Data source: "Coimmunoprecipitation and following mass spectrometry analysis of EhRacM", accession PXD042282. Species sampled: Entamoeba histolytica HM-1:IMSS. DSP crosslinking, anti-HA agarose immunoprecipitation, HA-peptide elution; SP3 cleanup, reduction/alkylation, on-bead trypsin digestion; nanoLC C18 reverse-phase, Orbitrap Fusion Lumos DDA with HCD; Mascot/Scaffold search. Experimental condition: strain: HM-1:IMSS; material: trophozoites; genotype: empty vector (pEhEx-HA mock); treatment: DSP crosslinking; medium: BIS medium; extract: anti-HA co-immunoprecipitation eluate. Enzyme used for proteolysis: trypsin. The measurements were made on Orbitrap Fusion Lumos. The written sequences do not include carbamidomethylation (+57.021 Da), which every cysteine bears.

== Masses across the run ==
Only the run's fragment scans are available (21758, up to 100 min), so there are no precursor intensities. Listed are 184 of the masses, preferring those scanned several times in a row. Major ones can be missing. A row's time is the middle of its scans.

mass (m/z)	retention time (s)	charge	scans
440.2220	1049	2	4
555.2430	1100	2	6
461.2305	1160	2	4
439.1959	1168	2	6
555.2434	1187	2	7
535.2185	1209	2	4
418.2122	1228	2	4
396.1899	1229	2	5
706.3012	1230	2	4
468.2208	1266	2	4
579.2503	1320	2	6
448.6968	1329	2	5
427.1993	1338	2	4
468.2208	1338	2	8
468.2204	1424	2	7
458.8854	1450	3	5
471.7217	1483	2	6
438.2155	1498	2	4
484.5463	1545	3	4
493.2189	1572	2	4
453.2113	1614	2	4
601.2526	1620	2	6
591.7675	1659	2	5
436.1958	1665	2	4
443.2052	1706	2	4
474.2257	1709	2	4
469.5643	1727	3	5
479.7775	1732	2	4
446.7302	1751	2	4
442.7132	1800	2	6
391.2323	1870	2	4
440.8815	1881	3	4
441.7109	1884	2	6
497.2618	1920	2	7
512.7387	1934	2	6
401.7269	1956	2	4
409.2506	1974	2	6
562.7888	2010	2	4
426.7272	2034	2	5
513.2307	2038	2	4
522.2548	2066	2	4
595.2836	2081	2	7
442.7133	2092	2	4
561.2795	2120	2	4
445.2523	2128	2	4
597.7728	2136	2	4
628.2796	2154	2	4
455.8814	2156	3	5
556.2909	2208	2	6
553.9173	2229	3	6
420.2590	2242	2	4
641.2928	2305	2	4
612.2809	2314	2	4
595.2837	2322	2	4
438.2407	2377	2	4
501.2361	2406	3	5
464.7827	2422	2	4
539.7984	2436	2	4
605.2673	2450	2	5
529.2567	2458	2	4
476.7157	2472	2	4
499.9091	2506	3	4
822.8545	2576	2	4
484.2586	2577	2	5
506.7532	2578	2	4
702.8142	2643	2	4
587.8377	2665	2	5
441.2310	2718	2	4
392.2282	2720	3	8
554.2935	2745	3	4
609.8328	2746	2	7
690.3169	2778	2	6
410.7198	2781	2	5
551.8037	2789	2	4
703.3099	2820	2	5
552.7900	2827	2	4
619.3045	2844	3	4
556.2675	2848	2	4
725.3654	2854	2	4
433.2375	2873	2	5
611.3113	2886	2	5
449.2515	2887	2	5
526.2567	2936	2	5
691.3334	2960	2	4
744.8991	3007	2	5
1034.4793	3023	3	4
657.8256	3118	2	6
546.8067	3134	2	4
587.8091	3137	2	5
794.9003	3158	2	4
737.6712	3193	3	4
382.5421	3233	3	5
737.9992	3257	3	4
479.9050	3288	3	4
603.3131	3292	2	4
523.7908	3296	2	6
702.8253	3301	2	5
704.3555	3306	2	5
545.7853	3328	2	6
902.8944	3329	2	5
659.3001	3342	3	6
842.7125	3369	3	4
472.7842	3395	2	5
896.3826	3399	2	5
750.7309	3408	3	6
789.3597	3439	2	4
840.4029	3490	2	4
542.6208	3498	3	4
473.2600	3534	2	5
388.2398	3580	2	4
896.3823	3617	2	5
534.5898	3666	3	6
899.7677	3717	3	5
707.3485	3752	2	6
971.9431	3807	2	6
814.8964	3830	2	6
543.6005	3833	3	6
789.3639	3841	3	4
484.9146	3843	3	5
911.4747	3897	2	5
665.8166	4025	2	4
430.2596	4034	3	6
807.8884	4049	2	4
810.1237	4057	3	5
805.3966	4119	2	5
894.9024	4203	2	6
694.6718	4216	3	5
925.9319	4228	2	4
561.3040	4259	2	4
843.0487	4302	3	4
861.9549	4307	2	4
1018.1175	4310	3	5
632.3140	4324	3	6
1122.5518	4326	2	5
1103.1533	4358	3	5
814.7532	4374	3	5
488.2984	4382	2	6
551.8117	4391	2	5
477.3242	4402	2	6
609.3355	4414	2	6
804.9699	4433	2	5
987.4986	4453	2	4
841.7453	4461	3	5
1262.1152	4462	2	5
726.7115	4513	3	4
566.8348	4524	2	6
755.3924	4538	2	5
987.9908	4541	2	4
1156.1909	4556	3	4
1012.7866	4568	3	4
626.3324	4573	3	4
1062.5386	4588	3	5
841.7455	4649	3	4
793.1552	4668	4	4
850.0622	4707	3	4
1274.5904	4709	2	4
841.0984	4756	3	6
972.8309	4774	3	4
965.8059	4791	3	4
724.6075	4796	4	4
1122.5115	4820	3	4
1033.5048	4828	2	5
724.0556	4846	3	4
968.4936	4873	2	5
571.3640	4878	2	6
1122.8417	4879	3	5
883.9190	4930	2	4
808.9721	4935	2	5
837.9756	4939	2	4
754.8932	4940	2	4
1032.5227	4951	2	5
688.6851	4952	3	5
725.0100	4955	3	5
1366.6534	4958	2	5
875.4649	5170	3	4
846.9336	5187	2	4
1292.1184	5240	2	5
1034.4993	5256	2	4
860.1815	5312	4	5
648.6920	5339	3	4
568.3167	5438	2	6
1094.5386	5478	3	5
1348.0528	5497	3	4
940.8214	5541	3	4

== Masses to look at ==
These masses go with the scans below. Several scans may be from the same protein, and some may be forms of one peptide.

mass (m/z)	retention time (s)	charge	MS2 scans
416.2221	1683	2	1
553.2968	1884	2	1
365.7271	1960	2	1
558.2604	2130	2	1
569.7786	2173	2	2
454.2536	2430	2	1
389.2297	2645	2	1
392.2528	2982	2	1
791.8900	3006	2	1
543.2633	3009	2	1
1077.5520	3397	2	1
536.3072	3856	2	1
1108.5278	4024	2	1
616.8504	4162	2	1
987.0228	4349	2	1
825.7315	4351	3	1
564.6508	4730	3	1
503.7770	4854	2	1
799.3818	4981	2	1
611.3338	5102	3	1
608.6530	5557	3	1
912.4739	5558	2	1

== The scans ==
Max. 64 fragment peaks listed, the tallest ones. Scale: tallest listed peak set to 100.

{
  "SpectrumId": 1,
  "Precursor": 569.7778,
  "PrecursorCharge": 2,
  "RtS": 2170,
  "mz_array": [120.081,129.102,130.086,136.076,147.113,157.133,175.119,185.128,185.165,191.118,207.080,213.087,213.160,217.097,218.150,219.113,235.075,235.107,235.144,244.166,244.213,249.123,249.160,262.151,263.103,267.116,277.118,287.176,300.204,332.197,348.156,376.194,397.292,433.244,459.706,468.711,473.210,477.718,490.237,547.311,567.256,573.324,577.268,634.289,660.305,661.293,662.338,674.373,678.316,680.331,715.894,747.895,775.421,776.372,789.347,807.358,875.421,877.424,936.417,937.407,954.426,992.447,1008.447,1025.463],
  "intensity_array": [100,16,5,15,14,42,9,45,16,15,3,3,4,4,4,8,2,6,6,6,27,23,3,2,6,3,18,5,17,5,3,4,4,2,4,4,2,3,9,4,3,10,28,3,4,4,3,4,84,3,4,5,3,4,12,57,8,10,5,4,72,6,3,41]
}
What each peak is:
* 120.081 = F immonium
* 157.133 = a2
* 175.119 = y1
* 185.128 = b2
* 191.118 = internal AF-CO
* 219.113 = internal AF
* 249.123 = internal FE-CO
* 262.151 = y2
* 277.118 = internal FE
* 332.197 = b3
* 348.156 = internal AFE
* 376.194 = y3
* 468.711 = y8-H2O^2+
* 473.210 = y4-NH3
* 477.718 = y8^2+
* 490.237 = y4
* 577.268 = y5
* 660.305 = y6-H2O
* 661.293 = y6-NH3
* 678.316 = y6
* 789.347 = y7-H2O
* 807.358 = y7
* 936.417 = y8-H2O
* 937.407 = y8-NH3
* 954.426 = y8
* 1008.447 = y9-NH3
* 1025.463 = y9
Best candidate: IAFETSNNSR - 99%

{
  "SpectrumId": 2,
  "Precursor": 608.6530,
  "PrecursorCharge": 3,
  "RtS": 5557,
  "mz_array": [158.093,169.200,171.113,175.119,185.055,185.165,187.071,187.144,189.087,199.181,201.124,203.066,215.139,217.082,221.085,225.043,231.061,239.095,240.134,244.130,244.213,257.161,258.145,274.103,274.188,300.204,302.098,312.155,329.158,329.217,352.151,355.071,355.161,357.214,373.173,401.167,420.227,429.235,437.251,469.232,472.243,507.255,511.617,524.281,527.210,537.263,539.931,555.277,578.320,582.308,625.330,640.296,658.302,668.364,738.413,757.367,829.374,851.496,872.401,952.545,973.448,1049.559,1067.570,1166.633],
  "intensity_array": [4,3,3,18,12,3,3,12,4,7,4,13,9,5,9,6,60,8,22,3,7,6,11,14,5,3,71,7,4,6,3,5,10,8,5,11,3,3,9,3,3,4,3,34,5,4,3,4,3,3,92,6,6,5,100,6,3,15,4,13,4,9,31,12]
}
What each peak is:
* 158.093 = y1-NH3
* 171.113 = internal AV
* 175.119 = y1
* 187.071 = internal DA
* 187.144 = internal TI-CO
* 189.087 = internal TS
* 201.124 = internal SL
* 203.066 = a2
* 215.139 = internal TI
* 217.082 = internal DT
* 231.061 = b2
* 240.134 = internal GSL-H2O
* 244.130 = internal VGS
* 257.161 = y2-NH3
* 258.145 = internal GSL
* 274.103 = a3
* 274.188 = y2
* 302.098 = b3
* 352.151 = internal TSY
* 357.214 = internal VGSL
* 373.173 = a4
* 401.167 = b4
* 420.227 = y3-NH3
* 429.235 = internal LVDT
* 437.251 = y3
* 507.255 = y4-NH3
* 524.281 = y4
* 527.210 = b6-H2O
* 625.330 = y5
* 640.296 = b7-H2O
* 658.302 = b7
* 738.413 = y6
* 757.367 = b8
* 851.496 = y7
* 872.401 = b9
* 952.545 = y8
* 973.448 = b10
* 1049.559 = y9-H2O
* 1067.570 = y9
* 1166.633 = y10
Best candidate: DDAVGSLVDTIITSYVR - 99%

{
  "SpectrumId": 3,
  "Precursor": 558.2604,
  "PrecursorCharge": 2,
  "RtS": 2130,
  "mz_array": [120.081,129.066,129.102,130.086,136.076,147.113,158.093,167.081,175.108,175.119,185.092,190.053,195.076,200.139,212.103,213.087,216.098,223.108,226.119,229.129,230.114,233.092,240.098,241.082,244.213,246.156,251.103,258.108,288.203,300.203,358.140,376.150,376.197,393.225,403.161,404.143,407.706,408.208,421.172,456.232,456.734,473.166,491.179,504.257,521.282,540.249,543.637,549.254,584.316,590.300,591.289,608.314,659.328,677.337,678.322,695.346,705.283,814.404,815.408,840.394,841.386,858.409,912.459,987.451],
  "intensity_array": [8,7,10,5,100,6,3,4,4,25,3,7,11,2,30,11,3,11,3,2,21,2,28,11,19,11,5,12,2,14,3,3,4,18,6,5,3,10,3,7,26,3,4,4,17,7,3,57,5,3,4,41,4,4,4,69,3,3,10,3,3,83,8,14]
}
What each peak is:
* 120.081 = F immonium
* 136.076 = Y immonium
* 158.093 = y1-NH3
* 175.119 = y1
* 216.098 = internal SQ
* 223.108 = internal YS-CO
* 229.129 = y2-NH3
* 230.114 = a2
* 233.092 = internal YS-H2O
* 240.098 = b2-H2O
* 241.082 = b2-NH3
* 246.156 = y2
* 251.103 = internal YS
* 258.108 = b2
* 376.197 = y3-NH3
* 393.225 = y3
* 403.161 = b3-H2O
* 404.143 = b3-NH3
* 421.172 = b3
* 491.179 = b4-NH3
* 504.257 = y4-NH3
* 521.282 = y4
* 549.254 = precursor-H2O^2+
* 590.300 = y5-H2O
* 591.289 = y5-NH3
* 608.314 = y5
* 677.337 = y6-H2O
* 678.322 = y6-NH3
* 695.346 = y6
* 705.283 = b6-H2O
* 840.394 = y7-H2O
* 841.386 = y7-NH3
* 858.409 = y7
* 987.451 = y8
Best candidate: QEYSSQFAR - 99%

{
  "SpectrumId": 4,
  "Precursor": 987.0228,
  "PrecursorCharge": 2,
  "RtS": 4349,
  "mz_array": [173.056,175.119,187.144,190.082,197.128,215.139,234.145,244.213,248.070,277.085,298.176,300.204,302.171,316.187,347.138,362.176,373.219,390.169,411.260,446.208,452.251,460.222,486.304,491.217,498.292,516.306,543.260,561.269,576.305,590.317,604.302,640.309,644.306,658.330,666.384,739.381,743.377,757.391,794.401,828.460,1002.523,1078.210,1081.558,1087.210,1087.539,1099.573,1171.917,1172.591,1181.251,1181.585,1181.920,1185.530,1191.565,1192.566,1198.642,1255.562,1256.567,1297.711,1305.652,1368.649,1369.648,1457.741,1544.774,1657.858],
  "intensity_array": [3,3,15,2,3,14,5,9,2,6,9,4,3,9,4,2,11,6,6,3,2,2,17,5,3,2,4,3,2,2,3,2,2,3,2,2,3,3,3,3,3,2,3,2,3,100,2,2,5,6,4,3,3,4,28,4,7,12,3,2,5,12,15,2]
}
What each peak is:
* 173.056 = internal GD
* 175.119 = y1
* 187.144 = a2
* 197.128 = b2-H2O
* 215.139 = b2
* 248.070 = internal SC
* 298.176 = b3-H2O
* 302.171 = internal TLS
* 316.187 = b3
* 347.138 = internal SCV
* 373.219 = y3
* 411.260 = b4-H2O
* 446.208 = internal SCVV
* 460.222 = internal LSCV
* 486.304 = y4
* 498.292 = b5-H2O
* 516.306 = b5
* 658.330 = b6-H2O
* 757.391 = b7-H2O
* 828.460 = y8
* 1002.523 = y10
* 1081.558 = y11-H2O
* 1099.573 = y11
* 1198.642 = y12
* 1297.711 = y13
* 1457.741 = y14
* 1544.774 = y15
* 1657.858 = y16
Best candidate: TITLSCVVPSSGLGDIPTR - 99%
Likely co-fragmented peptide: TLM[Oxidation]ELLAQM[Oxidation]DGFNEISK, 2+, precursor 986.47. Ions: y2 234.145, b3 362.176, b4 491.217, y5 590.317, b5 604.302, y7 794.401, y11 1255.562, y12 1368.649

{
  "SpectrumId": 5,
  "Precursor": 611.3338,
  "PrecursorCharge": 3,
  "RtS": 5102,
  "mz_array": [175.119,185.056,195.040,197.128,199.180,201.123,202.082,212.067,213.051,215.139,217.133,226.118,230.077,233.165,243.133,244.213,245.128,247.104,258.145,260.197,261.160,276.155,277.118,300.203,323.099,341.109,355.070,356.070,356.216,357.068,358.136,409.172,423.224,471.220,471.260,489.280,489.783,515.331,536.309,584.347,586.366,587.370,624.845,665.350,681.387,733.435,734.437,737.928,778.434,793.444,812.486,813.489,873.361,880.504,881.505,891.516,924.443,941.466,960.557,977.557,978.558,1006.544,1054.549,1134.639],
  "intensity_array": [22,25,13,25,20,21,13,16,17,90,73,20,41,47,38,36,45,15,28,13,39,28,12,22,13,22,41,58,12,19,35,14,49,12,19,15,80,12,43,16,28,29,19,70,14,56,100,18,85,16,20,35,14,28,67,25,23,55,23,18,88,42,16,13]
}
What each peak is:
* 202.082 = a2
* 212.067 = b2-H2O
* 213.051 = b2-NH3
* 230.077 = b2
* 258.145 = y2-H2O
* 276.155 = y2
* 341.109 = b3-NH3
* 356.216 = internal ILE
* 358.136 = b3
* 423.224 = y3
* 471.220 = b4
* 536.309 = y4
* 624.845 = y10^2+
* 665.350 = y5
* 681.387 = y11^2+
* 737.928 = y12^2+
* 778.434 = y6
* 793.444 = y13-NH3^2+
* 891.516 = y7
* 924.443 = b8-NH3
* 941.466 = b8
* 1006.544 = y8
* 1054.549 = b9
* 1134.639 = y9
Best candidate: DNQLLNKDILELFEK - 99%
Likely co-fragmented peptide: ELPFFANIIR, 2+, precursor 610.35. Ions: y1 175.119, b2 243.133, y4 515.331, y5 586.366, y6 733.435, y7 880.504, y8 977.557

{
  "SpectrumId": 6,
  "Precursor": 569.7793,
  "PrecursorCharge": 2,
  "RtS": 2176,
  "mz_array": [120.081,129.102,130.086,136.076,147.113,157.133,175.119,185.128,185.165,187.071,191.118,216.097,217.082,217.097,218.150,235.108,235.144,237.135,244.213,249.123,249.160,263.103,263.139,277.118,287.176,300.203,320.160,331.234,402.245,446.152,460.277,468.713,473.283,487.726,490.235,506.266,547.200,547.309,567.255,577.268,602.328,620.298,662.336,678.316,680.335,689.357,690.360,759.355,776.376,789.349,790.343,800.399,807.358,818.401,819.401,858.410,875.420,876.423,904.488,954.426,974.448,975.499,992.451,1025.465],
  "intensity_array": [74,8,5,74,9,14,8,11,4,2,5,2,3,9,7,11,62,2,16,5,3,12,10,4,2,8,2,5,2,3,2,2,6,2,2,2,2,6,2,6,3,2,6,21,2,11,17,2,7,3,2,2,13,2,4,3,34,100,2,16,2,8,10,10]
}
The same precursor as scan 1 and at about the same time. Shared peaks include that scan's b2, y1, y4, y5, y6, y7, y8 and y9.
What each peak is:
* 120.081 = F immonium
* 157.133 = a2
* 175.119 = y1
* 185.128 = b2
* 468.713 = y8-H2O^2+
* 490.235 = y4
* 577.268 = y5
* 678.316 = y6
* 789.349 = y7-H2O
* 807.358 = y7
* 954.426 = y8
* 1025.465 = y9
Best candidate: IAFETSNNSR - 99%
Likely co-fragmented peptide: YVGESEANIR, 2+, precursor 569.28. Ions: b2 263.139, b3 320.160, y3 402.245, y4 473.283, y5 602.328, y6 689.357, y7 818.401, y8 875.420

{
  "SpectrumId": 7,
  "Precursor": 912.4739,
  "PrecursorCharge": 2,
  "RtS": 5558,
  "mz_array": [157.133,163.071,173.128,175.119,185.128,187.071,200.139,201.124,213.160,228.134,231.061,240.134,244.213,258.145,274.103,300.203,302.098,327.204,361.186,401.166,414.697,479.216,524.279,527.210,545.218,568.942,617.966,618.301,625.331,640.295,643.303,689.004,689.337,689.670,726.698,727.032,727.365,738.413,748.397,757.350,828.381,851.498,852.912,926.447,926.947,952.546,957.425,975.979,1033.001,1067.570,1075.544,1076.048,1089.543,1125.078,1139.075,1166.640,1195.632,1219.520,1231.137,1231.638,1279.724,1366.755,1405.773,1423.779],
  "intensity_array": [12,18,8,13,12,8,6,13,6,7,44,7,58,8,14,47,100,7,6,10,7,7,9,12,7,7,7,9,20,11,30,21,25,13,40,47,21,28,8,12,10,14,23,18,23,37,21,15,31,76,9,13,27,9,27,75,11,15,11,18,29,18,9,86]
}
Same neutral mass as scan 2, in a different charge state and at about the same time. Shared peaks include that scan's y1, y4, y5, y6, y7, y8, y9 and y10.
What each peak is:
* 173.128 = internal SL-CO
* 175.119 = y1
* 187.071 = internal DA
* 201.124 = internal SL
* 213.160 = internal LV
* 228.134 = internal AVG
* 231.061 = b2
* 240.134 = internal GSL-H2O
* 258.145 = internal GSL
* 274.103 = a3
* 302.098 = b3
* 401.166 = b4
* 524.279 = y4
* 527.210 = b6-H2O
* 545.218 = b6
* 625.331 = y5
* 640.295 = b7-H2O
* 738.413 = y6
* 851.498 = y7
* 952.546 = y8
* 1067.570 = y9
* 1166.640 = y10
* 1279.724 = y11
* 1366.755 = y12
* 1405.773 = y13-H2O
* 1423.779 = y13
Best candidate: DDAVGSLVDTIITSYVR - 99%

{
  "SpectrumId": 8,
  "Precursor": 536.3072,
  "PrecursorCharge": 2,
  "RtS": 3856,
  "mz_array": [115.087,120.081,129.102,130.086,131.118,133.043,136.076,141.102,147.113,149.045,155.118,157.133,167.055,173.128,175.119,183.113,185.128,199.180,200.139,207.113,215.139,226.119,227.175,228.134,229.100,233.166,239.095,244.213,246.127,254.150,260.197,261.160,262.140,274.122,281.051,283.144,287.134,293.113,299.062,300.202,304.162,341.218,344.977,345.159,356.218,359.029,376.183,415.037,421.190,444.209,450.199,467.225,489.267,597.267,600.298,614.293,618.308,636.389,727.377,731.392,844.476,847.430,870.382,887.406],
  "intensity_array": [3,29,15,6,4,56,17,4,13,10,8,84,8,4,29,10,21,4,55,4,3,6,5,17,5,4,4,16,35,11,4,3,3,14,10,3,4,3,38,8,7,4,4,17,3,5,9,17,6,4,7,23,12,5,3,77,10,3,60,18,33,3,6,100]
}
What each peak is:
* 129.102 = y1-H2O
* 130.086 = y1-NH3
* 147.113 = y1
* 200.139 = a2
* 228.134 = b2
* 262.140 = y2
* 341.218 = b3
* 376.183 = y4
* 489.267 = y5
* 600.298 = y6-H2O
* 618.308 = y6
* 731.392 = y7
* 844.476 = y8
Best candidate: NILLEIGGDK - 99%
Likely co-fragmented peptide: ALCLFYER, 2+, precursor 536.27. Ions: y1 175.119, b2 185.128, y2 304.162, b3 345.159, y3 467.225, y4 614.293, y5 727.377, y6 887.406

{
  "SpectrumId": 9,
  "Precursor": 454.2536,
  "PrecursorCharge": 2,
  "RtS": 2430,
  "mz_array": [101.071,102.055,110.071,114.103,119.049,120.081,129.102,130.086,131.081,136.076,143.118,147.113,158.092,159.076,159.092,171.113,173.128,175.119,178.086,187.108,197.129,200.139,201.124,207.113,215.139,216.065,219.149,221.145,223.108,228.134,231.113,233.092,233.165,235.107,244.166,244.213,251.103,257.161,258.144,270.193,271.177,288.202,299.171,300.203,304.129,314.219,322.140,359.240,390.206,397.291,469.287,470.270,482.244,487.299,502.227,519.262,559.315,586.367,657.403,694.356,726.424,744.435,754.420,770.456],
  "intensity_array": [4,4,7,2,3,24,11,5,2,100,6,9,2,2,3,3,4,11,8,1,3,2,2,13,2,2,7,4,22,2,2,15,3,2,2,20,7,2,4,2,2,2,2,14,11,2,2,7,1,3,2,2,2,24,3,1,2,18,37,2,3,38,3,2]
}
What each peak is:
* 101.071 = Q immonium
* 131.081 = internal SA-CO
* 136.076 = Y immonium
* 143.118 = internal AV-CO
* 158.092 = y1-NH3
* 159.076 = internal SA
* 171.113 = internal AV
* 175.119 = y1
* 200.139 = internal VQ-CO
* 223.108 = a2
* 228.134 = internal VQ
* 233.092 = b2-H2O
* 251.103 = b2
* 258.144 = internal SAV
* 270.193 = y2-H2O
* 271.177 = y2-NH3
* 288.202 = y2
* 299.171 = internal AVQ
* 304.129 = b3-H2O
* 322.140 = b3
* 359.240 = y3
* 469.287 = y4-H2O
* 470.270 = y4-NH3
* 487.299 = y4
* 586.367 = y5
* 657.403 = y6
* 726.424 = y7-H2O
* 744.435 = y7
Best candidate: YSAVQALR - 99%

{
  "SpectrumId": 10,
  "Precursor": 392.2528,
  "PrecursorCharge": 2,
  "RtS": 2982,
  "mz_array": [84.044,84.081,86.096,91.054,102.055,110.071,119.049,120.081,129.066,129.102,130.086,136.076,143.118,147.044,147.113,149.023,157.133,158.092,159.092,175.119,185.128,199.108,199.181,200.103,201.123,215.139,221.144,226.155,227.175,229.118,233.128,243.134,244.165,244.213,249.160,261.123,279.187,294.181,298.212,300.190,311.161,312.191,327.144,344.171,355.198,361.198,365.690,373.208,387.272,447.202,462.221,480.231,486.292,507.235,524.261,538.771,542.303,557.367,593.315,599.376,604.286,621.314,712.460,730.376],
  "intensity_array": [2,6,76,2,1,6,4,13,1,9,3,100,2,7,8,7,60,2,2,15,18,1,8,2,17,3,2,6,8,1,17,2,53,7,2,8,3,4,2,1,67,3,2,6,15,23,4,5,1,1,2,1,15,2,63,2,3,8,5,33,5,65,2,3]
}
What each peak is:
* 84.044 = E-H2O immonium
* 84.081 = K-NH3 immonium
* 86.096 = L/I immonium
* 102.055 = E immonium
* 129.102 = y1-H2O
* 130.086 = y1-NH3
* 147.113 = y1
* 157.133 = a2
* 185.128 = b2
* 226.155 = y2-H2O
* 244.165 = y2
* 298.212 = b3
* 300.190 = y5^2+
* 355.198 = y3-H2O
* 373.208 = y3
* 486.292 = y4
* 599.376 = y5
* 712.460 = y6
Best candidate: ALLLEPK - 98%

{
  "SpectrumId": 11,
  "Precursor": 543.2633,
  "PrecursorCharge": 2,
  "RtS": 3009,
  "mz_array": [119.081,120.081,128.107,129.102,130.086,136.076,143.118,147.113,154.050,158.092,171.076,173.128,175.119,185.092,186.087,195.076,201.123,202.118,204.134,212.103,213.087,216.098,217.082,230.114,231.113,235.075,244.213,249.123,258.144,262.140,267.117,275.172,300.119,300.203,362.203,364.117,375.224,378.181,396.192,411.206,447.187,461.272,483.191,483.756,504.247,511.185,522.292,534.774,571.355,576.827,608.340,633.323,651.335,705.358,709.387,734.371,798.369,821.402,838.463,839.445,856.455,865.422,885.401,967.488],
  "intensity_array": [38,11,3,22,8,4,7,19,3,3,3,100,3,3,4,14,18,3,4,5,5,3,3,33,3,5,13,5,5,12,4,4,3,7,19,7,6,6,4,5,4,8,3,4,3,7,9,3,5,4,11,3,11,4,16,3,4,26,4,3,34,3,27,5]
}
What each peak is:
* 120.081 = F immonium
* 129.102 = y1-H2O
* 130.086 = y1-NH3
* 147.113 = y1
* 173.128 = a2
* 201.123 = b2
* 262.140 = y2
* 364.117 = internal SM[Oxidation]E
* 375.224 = y3
* 511.185 = internal SM[Oxidation]EF
* 522.292 = y4
* 633.323 = y5-H2O
* 651.335 = y5
* 734.371 = y6-CH4SO
* 798.369 = y6
* 821.402 = y7-CH4SO
* 885.401 = y7
Best candidate: SLSM[Oxidation]EFIDK - 99%

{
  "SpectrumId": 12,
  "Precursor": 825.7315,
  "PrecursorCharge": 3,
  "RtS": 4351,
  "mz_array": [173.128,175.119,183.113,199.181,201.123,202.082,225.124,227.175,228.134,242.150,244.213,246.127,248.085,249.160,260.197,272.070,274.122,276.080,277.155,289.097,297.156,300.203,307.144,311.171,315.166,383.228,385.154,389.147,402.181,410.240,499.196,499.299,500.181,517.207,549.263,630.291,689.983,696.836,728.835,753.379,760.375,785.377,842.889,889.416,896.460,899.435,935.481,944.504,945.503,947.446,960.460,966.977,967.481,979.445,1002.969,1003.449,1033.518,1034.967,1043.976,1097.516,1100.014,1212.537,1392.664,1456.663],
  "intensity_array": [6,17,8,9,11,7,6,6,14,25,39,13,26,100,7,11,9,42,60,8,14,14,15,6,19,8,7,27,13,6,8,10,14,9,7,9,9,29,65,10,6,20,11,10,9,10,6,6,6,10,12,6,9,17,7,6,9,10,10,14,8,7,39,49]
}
What each peak is:
* 175.119 = y1
* 199.181 = internal II-CO
* 227.175 = internal II
* 228.134 = internal NI
* 242.150 = internal IQ
* 246.127 = internal CI-CO
* 249.160 = a2
* 274.122 = internal CI
* 277.155 = b2
* 289.097 = internal QC
* 389.147 = internal CID
* 402.181 = internal IQC
* 499.299 = y4
* 517.207 = internal QCID
* 549.263 = y9^2+
* 696.836 = y12-CH4SO^2+
* 728.835 = y12^2+
* 753.379 = y13-CH4SO^2+
* 760.375 = y6
* 785.377 = y13^2+
* 842.889 = y14^2+
* 889.416 = y7
* 896.460 = y8-CH4SO
* 899.435 = y15^2+
* 947.446 = y16-CH4SO^2+
* 960.460 = y8
* 979.445 = y16^2+
* 1033.518 = y9-CH4SO
* 1034.967 = y17-NH3^2+
* 1097.516 = y9
* 1100.014 = y18^2+
* 1212.537 = y10
* 1392.664 = y12-CH4SO
* 1456.663 = y12
Best candidate: YIIQCIDIPFDHAEM[Oxidation]NPNIR - 99%

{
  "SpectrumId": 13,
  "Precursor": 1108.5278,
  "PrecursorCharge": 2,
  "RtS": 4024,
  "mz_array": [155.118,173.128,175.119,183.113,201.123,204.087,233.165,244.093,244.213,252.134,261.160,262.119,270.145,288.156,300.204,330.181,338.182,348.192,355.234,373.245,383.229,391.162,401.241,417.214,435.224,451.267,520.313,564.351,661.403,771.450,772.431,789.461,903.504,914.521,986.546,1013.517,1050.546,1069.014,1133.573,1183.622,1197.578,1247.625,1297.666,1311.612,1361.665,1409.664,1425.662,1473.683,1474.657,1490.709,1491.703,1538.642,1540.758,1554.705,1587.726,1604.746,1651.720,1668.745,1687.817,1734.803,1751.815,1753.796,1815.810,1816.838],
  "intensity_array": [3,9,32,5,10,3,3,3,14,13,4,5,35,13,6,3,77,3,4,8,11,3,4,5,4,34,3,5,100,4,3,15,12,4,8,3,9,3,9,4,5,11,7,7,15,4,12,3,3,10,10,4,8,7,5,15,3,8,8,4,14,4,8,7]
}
What each peak is:
* 173.128 = a2
* 175.119 = y1
* 183.113 = b2-H2O
* 201.123 = b2
* 233.165 = internal IF-CO
* 244.093 = internal NE
* 261.160 = internal IF
* 262.119 = internal FN
* 270.145 = b3-H2O
* 288.156 = b3
* 330.181 = internal SIF-H2O
* 338.182 = y2
* 348.192 = internal SIF
* 373.245 = a4
* 383.229 = b4-H2O
* 391.162 = internal FNE
* 401.241 = b4
* 435.224 = internal SSIF
* 451.267 = y3
* 564.351 = y4
* 661.403 = y5
* 772.431 = y6-NH3
* 789.461 = y6
* 903.504 = y7
* 986.546 = y8-CH4SO
* 1050.546 = y8
* 1133.573 = y9-CH4SO
* 1197.578 = y9
* 1247.625 = y10-CH4SO
* 1311.612 = y10
* 1361.665 = y11-CH4SO
* 1425.662 = y11
* 1490.709 = y12-CH4SO
* 1491.703 = y12-CH4SO isotope
* 1554.705 = y12
* 1604.746 = y13-CH4SO
* 1651.720 = y13-NH3
* 1668.745 = y13
* 1751.815 = y14-CH4SO
* 1815.810 = y14
Best candidate: LSSIFNENNM[Oxidation]M[Oxidation]NQPLIYR - 99%

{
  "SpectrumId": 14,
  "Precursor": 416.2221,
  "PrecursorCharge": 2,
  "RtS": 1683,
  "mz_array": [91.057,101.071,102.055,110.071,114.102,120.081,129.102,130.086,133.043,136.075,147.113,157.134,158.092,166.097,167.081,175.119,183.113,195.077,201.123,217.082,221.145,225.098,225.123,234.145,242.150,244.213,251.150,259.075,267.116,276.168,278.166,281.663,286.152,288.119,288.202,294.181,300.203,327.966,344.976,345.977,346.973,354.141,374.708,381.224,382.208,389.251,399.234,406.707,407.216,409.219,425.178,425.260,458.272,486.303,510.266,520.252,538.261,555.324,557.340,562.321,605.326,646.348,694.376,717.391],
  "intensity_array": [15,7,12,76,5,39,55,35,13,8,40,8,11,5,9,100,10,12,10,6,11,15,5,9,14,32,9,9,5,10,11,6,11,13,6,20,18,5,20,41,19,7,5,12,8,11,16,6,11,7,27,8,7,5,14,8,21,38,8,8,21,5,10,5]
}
What each peak is:
* 102.055 = E immonium
* 110.071 = H immonium
* 120.081 = F immonium
* 129.102 = y1-H2O
* 130.086 = y1-NH3
* 147.113 = y1
* 225.098 = b2
* 288.119 = internal SEA
* 294.181 = y2
* 354.141 = b3
* 407.216 = precursor-H2O^2+
* 425.178 = b4
* 510.266 = a5
* 520.252 = b5-H2O
* 538.261 = b5
* 694.376 = y6
Best candidate: HSEAIFK - 99%

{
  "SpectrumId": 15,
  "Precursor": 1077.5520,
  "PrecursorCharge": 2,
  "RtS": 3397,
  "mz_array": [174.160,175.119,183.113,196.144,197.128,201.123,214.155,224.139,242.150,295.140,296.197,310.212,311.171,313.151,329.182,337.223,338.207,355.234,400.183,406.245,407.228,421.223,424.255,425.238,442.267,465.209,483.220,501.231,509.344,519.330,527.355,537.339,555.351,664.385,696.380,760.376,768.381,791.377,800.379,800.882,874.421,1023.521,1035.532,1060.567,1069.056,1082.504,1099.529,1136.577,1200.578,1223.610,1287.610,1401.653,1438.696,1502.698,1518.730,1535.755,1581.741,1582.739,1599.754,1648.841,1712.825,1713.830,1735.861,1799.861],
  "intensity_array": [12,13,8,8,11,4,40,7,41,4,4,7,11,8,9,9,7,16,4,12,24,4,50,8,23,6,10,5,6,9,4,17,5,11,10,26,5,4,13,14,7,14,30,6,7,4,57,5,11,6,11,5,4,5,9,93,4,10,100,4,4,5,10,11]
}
What each peak is:
* 175.119 = y1
* 183.113 = internal IS-H2O
* 201.123 = internal IS
* 214.155 = a2
* 224.139 = b2-H2O
* 242.150 = b2
* 295.140 = internal PTN-H2O
* 313.151 = internal PTN
* 337.223 = b3-H2O
* 338.207 = b3-NH3
* 355.234 = b3
* 400.183 = internal PTNS
* 421.223 = y3
* 424.255 = b4-H2O
* 425.238 = b4-NH3
* 442.267 = b4
* 501.231 = internal PTNST
* 527.355 = a5
* 537.339 = b5-H2O
* 555.351 = b5
* 696.380 = y6-CH4SO
* 760.376 = y6
* 768.381 = y14-CH4SO^2+
* 791.377 = y14-H2O^2+
* 800.379 = y14^2+
* 800.882 = y14^2+ isotope
* 874.421 = y7
* 1035.532 = y9-CH4SO
* 1082.504 = y9-NH3
* 1099.529 = y9
* 1136.577 = y10-CH4SO
* 1200.578 = y10
* 1223.610 = y11-CH4SO
* 1287.610 = y11
* 1401.653 = y12
* 1438.696 = y13-CH4SO
* 1502.698 = y13
* 1535.755 = y14-CH4SO
* 1581.741 = y14-H2O
* 1582.739 = y14-NH3
* 1599.754 = y14
* 1648.841 = y15-CH4SO
* 1712.825 = y15
* 1713.830 = y15 isotope
* 1735.861 = y16-CH4SO
* 1799.861 = y16
Best candidate: QIISLPTNSTPQNPNQM[Oxidation]VR - 99%

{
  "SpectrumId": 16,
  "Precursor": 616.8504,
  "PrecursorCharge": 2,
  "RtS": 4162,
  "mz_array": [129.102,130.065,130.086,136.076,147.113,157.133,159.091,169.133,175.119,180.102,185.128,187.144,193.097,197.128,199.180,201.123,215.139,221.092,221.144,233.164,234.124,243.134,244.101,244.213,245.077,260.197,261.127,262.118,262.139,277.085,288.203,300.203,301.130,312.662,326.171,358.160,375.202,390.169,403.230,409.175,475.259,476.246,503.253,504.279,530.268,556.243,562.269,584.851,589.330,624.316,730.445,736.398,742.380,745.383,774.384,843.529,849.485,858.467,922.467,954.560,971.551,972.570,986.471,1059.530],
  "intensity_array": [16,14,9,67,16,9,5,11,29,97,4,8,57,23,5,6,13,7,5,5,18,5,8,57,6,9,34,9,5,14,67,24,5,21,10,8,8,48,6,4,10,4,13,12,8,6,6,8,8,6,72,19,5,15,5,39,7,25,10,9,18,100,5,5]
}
What each peak is:
* 175.119 = y1
* 197.128 = b2-CH4SO
* 261.127 = b2
* 288.203 = y2
* 326.171 = b3-CH4SO
* 390.169 = b3
* 403.230 = y3
* 475.259 = a4
* 503.253 = b4
* 504.279 = y4
* 584.851 = precursor-CH4SO^2+
* 730.445 = y6
* 843.529 = y7
* 954.560 = y8-H2O
* 972.570 = y8
Best candidate: LM[Oxidation]EIILTDLR - 99%

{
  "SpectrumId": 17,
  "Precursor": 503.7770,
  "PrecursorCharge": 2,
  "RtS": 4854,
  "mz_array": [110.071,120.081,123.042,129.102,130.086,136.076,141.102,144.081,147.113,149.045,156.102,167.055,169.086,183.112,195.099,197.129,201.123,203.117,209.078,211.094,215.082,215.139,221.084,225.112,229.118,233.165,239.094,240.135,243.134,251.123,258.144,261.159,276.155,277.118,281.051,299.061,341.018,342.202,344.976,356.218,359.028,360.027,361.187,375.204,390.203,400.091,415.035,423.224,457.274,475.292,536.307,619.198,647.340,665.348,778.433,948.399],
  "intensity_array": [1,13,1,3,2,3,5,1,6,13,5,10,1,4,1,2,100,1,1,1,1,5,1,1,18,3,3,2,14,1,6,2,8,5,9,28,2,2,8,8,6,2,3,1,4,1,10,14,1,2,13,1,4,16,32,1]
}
Against scan 5, the neutral mass is about 825.44 Da lighter. The peaks in common include that scan's y2, y3, y4, y5 and y6.
What each peak is:
* 120.081 = F immonium
* 129.102 = y1-H2O
* 130.086 = y1-NH3
* 147.113 = y1
* 201.123 = a2
* 215.139 = internal LE-CO
* 229.118 = b2
* 233.165 = internal LF-CO
* 243.134 = internal LE
* 258.144 = y2-H2O
* 261.159 = internal LF
* 276.155 = y2
* 277.118 = internal FE
* 342.202 = b3
* 356.218 = internal ILE
* 390.203 = internal ELF
* 423.224 = y3
* 536.307 = y4
* 647.340 = y5-H2O
* 665.348 = y5
* 778.433 = y6
Best candidate: DILELFEK - 99%

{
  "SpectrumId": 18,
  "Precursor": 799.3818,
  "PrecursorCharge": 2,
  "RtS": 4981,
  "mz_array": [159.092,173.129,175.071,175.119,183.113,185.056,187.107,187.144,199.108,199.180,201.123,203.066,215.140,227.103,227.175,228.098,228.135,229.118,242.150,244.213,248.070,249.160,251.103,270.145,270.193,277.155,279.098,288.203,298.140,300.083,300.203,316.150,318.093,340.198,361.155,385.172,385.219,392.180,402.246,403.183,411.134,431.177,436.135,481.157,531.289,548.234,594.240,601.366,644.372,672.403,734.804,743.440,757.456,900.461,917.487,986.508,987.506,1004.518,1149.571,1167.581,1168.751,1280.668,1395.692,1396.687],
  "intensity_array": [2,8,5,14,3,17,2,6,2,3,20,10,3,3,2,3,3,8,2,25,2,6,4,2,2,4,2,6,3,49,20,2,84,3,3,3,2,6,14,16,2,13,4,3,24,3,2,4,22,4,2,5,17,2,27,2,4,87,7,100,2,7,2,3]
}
What each peak is:
* 175.071 = a2
* 175.119 = y1
* 185.056 = b2-H2O
* 199.180 = internal LL-CO
* 201.123 = internal DI-CO
* 203.066 = b2
* 227.175 = internal LL
* 228.135 = internal NL
* 229.118 = internal DI
* 248.070 = internal SC
* 249.160 = internal IY-CO
* 251.103 = internal YS
* 270.193 = y2-H2O
* 277.155 = internal IY
* 288.203 = y2
* 298.140 = internal SDI-H2O
* 300.083 = b3-H2O
* 316.150 = internal SDI
* 318.093 = b3
* 361.155 = internal SCL
* 385.219 = y3-NH3
* 392.180 = internal DIY
* 402.246 = y3
* 403.183 = a4
* 411.134 = internal YSC
* 431.177 = b4
* 531.289 = y4
* 594.240 = b5
* 644.372 = y5
* 757.456 = y6
* 900.461 = y7-NH3
* 917.487 = y7
* 986.508 = y8-H2O
* 1004.518 = y8
* 1149.571 = y9-H2O
* 1167.581 = y9
* 1280.668 = y10
* 1395.692 = y11
* 1396.687 = y11 isotope
Best candidate: DSDIYSCLLENLR - 99%

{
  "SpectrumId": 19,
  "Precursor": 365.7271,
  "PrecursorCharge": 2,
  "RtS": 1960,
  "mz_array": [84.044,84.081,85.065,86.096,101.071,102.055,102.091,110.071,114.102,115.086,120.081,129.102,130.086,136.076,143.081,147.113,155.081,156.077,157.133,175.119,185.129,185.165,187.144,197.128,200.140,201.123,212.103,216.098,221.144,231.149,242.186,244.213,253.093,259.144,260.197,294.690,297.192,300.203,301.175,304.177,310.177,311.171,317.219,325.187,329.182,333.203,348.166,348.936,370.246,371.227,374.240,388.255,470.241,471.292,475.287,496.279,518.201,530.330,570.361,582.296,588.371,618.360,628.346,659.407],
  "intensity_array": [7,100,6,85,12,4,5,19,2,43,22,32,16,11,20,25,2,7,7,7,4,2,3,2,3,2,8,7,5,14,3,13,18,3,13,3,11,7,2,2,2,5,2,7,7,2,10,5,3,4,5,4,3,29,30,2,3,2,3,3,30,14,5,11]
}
What each peak is:
* 84.044 = Q-NH3 immonium
* 84.081 = K-NH3 immonium
* 86.096 = L/I immonium
* 101.071 = Q immonium
* 115.086 = a2
* 129.102 = y1-H2O
* 130.086 = y1-NH3
* 143.081 = b2
* 147.113 = y1
* 242.186 = y2-H2O
* 260.197 = y2
* 294.690 = y5^2+
* 311.171 = internal LSQ-H2O
* 325.187 = b4-H2O
* 329.182 = internal LSQ
* 370.246 = y3-H2O
* 371.227 = y3-NH3
* 388.255 = y3
* 475.287 = y4
* 570.361 = y5-H2O
* 588.371 = y5
* 659.407 = y6
Best candidate: AALSQLK - 99%

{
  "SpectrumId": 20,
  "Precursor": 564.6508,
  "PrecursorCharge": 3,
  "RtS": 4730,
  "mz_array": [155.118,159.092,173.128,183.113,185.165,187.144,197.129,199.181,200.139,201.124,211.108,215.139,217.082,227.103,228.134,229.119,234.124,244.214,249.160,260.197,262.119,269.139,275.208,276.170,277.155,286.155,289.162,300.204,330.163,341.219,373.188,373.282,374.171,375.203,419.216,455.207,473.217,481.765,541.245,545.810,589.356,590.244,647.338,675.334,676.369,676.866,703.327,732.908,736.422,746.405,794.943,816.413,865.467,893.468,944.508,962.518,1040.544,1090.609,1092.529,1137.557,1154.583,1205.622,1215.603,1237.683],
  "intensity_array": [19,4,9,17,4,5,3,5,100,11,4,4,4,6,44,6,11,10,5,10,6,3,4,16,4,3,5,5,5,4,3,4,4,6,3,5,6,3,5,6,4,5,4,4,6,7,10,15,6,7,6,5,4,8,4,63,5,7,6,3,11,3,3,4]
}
What each peak is:
* 187.144 = y3^2+
* 200.139 = a2
* 211.108 = b2-NH3
* 217.082 = internal SE
* 227.103 = internal PE
* 228.134 = b2
* 234.124 = internal NF-CO
* 260.197 = y2
* 262.119 = internal NF
* 276.170 = internal FK
* 330.163 = internal SEL
* 341.219 = b3
* 373.282 = y3
* 374.171 = internal PEF
* 375.203 = internal LNF
* 481.765 = y8^2+
* 545.810 = y9^2+
* 589.356 = y5
* 590.244 = internal PEFSE
* 676.369 = y11^2+
* 676.866 = y11^2+ isotope
* 703.327 = internal PEFSEL
* 732.908 = y12^2+
* 736.422 = y6
* 865.467 = y7
* 944.508 = y8-H2O
* 962.518 = y8
* 1090.609 = y9
* 1237.683 = y10
Best candidate: NILNFKPEFSELLK - 99%

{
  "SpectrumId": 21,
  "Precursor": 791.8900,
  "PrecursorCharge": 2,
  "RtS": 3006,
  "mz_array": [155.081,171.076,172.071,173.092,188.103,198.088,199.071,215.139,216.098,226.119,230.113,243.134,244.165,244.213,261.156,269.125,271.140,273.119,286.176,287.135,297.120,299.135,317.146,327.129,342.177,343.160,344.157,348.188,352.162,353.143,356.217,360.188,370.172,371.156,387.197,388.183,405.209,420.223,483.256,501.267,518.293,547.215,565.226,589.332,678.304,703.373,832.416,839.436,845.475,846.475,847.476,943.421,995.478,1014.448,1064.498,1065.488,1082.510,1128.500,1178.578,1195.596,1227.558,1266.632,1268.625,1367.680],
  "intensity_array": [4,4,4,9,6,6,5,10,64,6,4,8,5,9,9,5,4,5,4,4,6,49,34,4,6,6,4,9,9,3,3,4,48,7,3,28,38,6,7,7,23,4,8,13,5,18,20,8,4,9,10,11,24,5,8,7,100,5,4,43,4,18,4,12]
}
What each peak is:
* 155.081 = internal TA-H2O
* 173.092 = internal TA
* 188.103 = a2
* 198.088 = b2-H2O
* 199.071 = b2-NH3
* 216.098 = b2
* 261.156 = y2
* 269.125 = internal NTA-H2O
* 286.176 = internal TAI
* 287.135 = internal NTA
* 299.135 = b3-H2O
* 317.146 = b3
* 348.188 = y3
* 360.188 = a4
* 370.172 = b4-H2O
* 371.156 = b4-NH3
* 387.197 = y4-H2O
* 388.183 = b4
* 405.209 = y4
* 483.256 = b5-H2O
* 501.267 = b5
* 518.293 = y5
* 589.332 = y6
* 703.373 = y7
* 832.416 = y8
* 995.478 = y9
* 1064.498 = y10-H2O
* 1065.488 = b10
* 1082.510 = y10
* 1178.578 = b11
* 1195.596 = y11
* 1266.632 = y12
* 1367.680 = y13
Best candidate: TNTAISYENALGSNK - 99%

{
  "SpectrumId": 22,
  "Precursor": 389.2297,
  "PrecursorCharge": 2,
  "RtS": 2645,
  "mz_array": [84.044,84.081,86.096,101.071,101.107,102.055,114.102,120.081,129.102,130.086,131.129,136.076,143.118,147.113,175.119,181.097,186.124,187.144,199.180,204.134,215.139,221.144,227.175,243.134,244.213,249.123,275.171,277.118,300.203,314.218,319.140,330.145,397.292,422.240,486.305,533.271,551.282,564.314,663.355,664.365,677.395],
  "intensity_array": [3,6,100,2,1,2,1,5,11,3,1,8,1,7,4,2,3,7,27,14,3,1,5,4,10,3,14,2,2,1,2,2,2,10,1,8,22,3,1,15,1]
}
What each peak is:
* 84.044 = E-H2O immonium
* 84.081 = K-NH3 immonium
* 86.096 = L/I immonium
* 101.107 = K immonium
* 102.055 = E immonium
* 120.081 = F immonium
* 129.102 = y1-H2O
* 130.086 = y1-NH3
* 147.113 = y1
* 186.124 = y2-H2O
* 199.180 = a2
* 204.134 = y2
* 215.139 = internal IE-CO
* 227.175 = b2
* 243.134 = internal IE
* 249.123 = internal EF-CO
* 275.171 = y3
* 277.118 = internal EF
* 422.240 = y4
* 533.271 = y5-H2O
* 551.282 = y5
* 664.365 = y6
Best candidate: IIEFAGK - 99%

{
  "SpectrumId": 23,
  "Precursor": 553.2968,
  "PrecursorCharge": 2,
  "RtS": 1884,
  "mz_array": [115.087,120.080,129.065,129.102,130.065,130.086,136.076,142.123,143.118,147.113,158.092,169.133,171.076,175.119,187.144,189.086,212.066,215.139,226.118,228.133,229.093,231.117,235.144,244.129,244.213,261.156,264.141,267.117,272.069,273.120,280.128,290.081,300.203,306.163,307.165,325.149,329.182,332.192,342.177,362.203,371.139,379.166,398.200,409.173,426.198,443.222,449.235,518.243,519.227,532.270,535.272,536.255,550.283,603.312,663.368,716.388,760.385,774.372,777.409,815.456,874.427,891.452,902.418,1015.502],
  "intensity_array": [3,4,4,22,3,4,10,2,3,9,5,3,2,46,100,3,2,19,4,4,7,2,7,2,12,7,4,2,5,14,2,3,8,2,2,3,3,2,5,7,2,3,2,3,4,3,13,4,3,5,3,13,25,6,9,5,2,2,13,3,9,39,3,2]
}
What each peak is:
* 129.102 = y1-H2O
* 130.086 = y1-NH3
* 147.113 = y1
* 171.076 = internal TS-H2O
* 187.144 = a2
* 189.086 = internal TS
* 215.139 = b2
* 228.133 = internal LN
* 229.093 = internal NN
* 244.129 = y2-NH3
* 261.156 = y2
* 329.182 = b3
* 342.177 = internal LNN
* 362.203 = y3
* 426.198 = b4-NH3
* 443.222 = b4
* 449.235 = y4
* 532.270 = y5-H2O
* 550.283 = y5
* 663.368 = y6
* 760.385 = y7-NH3
* 777.409 = y7
* 874.427 = y8-NH3
* 891.452 = y8
Best candidate: TLNNLTSTNK - 99%

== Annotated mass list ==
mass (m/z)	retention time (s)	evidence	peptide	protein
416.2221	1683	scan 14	HSEAIFK	Uncharacterized protein (C4M122)
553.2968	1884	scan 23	TLNNLTSTNK	Uncharacterized protein (C4M122)
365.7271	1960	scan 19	AALSQLK	Rap/Ran GTPase-activating protein, putative (C4LSV3)
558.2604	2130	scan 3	QEYSSQFAR	Rap/Ran GTPase-activating protein, putative (C4LSV3)
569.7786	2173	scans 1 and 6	IAFETSNNSR	Uncharacterized protein (C4M122)
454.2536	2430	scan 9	YSAVQALR	Uncharacterized protein (C4M122)
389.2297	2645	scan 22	IIEFAGK	Rap/Ran GTPase-activating protein, putative (C4LSV3)
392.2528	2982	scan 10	ALLLEPK	Rap/Ran GTPase-activating protein, putative (C4LSV3)
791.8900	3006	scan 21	TNTAISYENALGSNK	Rap/Ran GTPase-activating protein, putative (C4LSV3)
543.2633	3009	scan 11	SLSM[Oxidation]EFIDK	Rap/Ran GTPase-activating protein, putative (C4LSV3)
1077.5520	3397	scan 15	QIISLPTNSTPQNPNQM[Oxidation]VR	Rap/Ran GTPase-activating protein, putative (C4LSV3)
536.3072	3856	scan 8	NILLEIGGDK	Uncharacterized protein (C4M122)
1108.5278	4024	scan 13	LSSIFNENNM[Oxidation]M[Oxidation]NQPLIYR	Uncharacterized protein (C4M122)
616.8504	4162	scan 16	LM[Oxidation]EIILTDLR	Rap/Ran GTPase-activating protein, putative (C4LSV3)
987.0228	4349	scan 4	TITLSCVVPSSGLGDIPTR	Rap/Ran GTPase-activating protein, putative (C4LSV3)
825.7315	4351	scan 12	YIIQCIDIPFDHAEM[Oxidation]NPNIR	Rap/Ran GTPase-activating protein, putative (C4LSV3)
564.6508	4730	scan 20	NILNFKPEFSELLK	Uncharacterized protein (C4M122)
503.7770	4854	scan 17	DILELFEK	Uncharacterized protein (C4M122)
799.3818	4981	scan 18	DSDIYSCLLENLR	Uncharacterized protein (C4M122)
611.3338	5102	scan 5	DNQLLNKDILELFEK	Uncharacterized protein (C4M122)
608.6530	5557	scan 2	DDAVGSLVDTIITSYVR	Rap/Ran GTPase-activating protein, putative (C4LSV3)
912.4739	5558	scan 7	DDAVGSLVDTIITSYVR	Rap/Ran GTPase-activating protein, putative (C4LSV3)

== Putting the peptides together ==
- Scans 1, 5, 6, 8, 9, 13, 14, 17, 18, 20 and 23: 10 peptides of Uncharacterized protein (EHI_105170, C4M122). These scans cover residues 91-100, 159-168, 217-223, 330-339, 373-390, 431-452, 505-517 and 566-580 of its 586 residues.
- Scans 2, 3, 4, 7, 10, 11, 12, 15, 16, 19, 21 and 22: 11 peptides of Rap/Ran GTPase-activating protein, putative (EHI_152690, C4LSV3). These scans cover residues 21-27, 82-95, 140-148, 187-195, 227-255, 309-323, 330-349, 394-410 and 448-466 of its 1283 residues.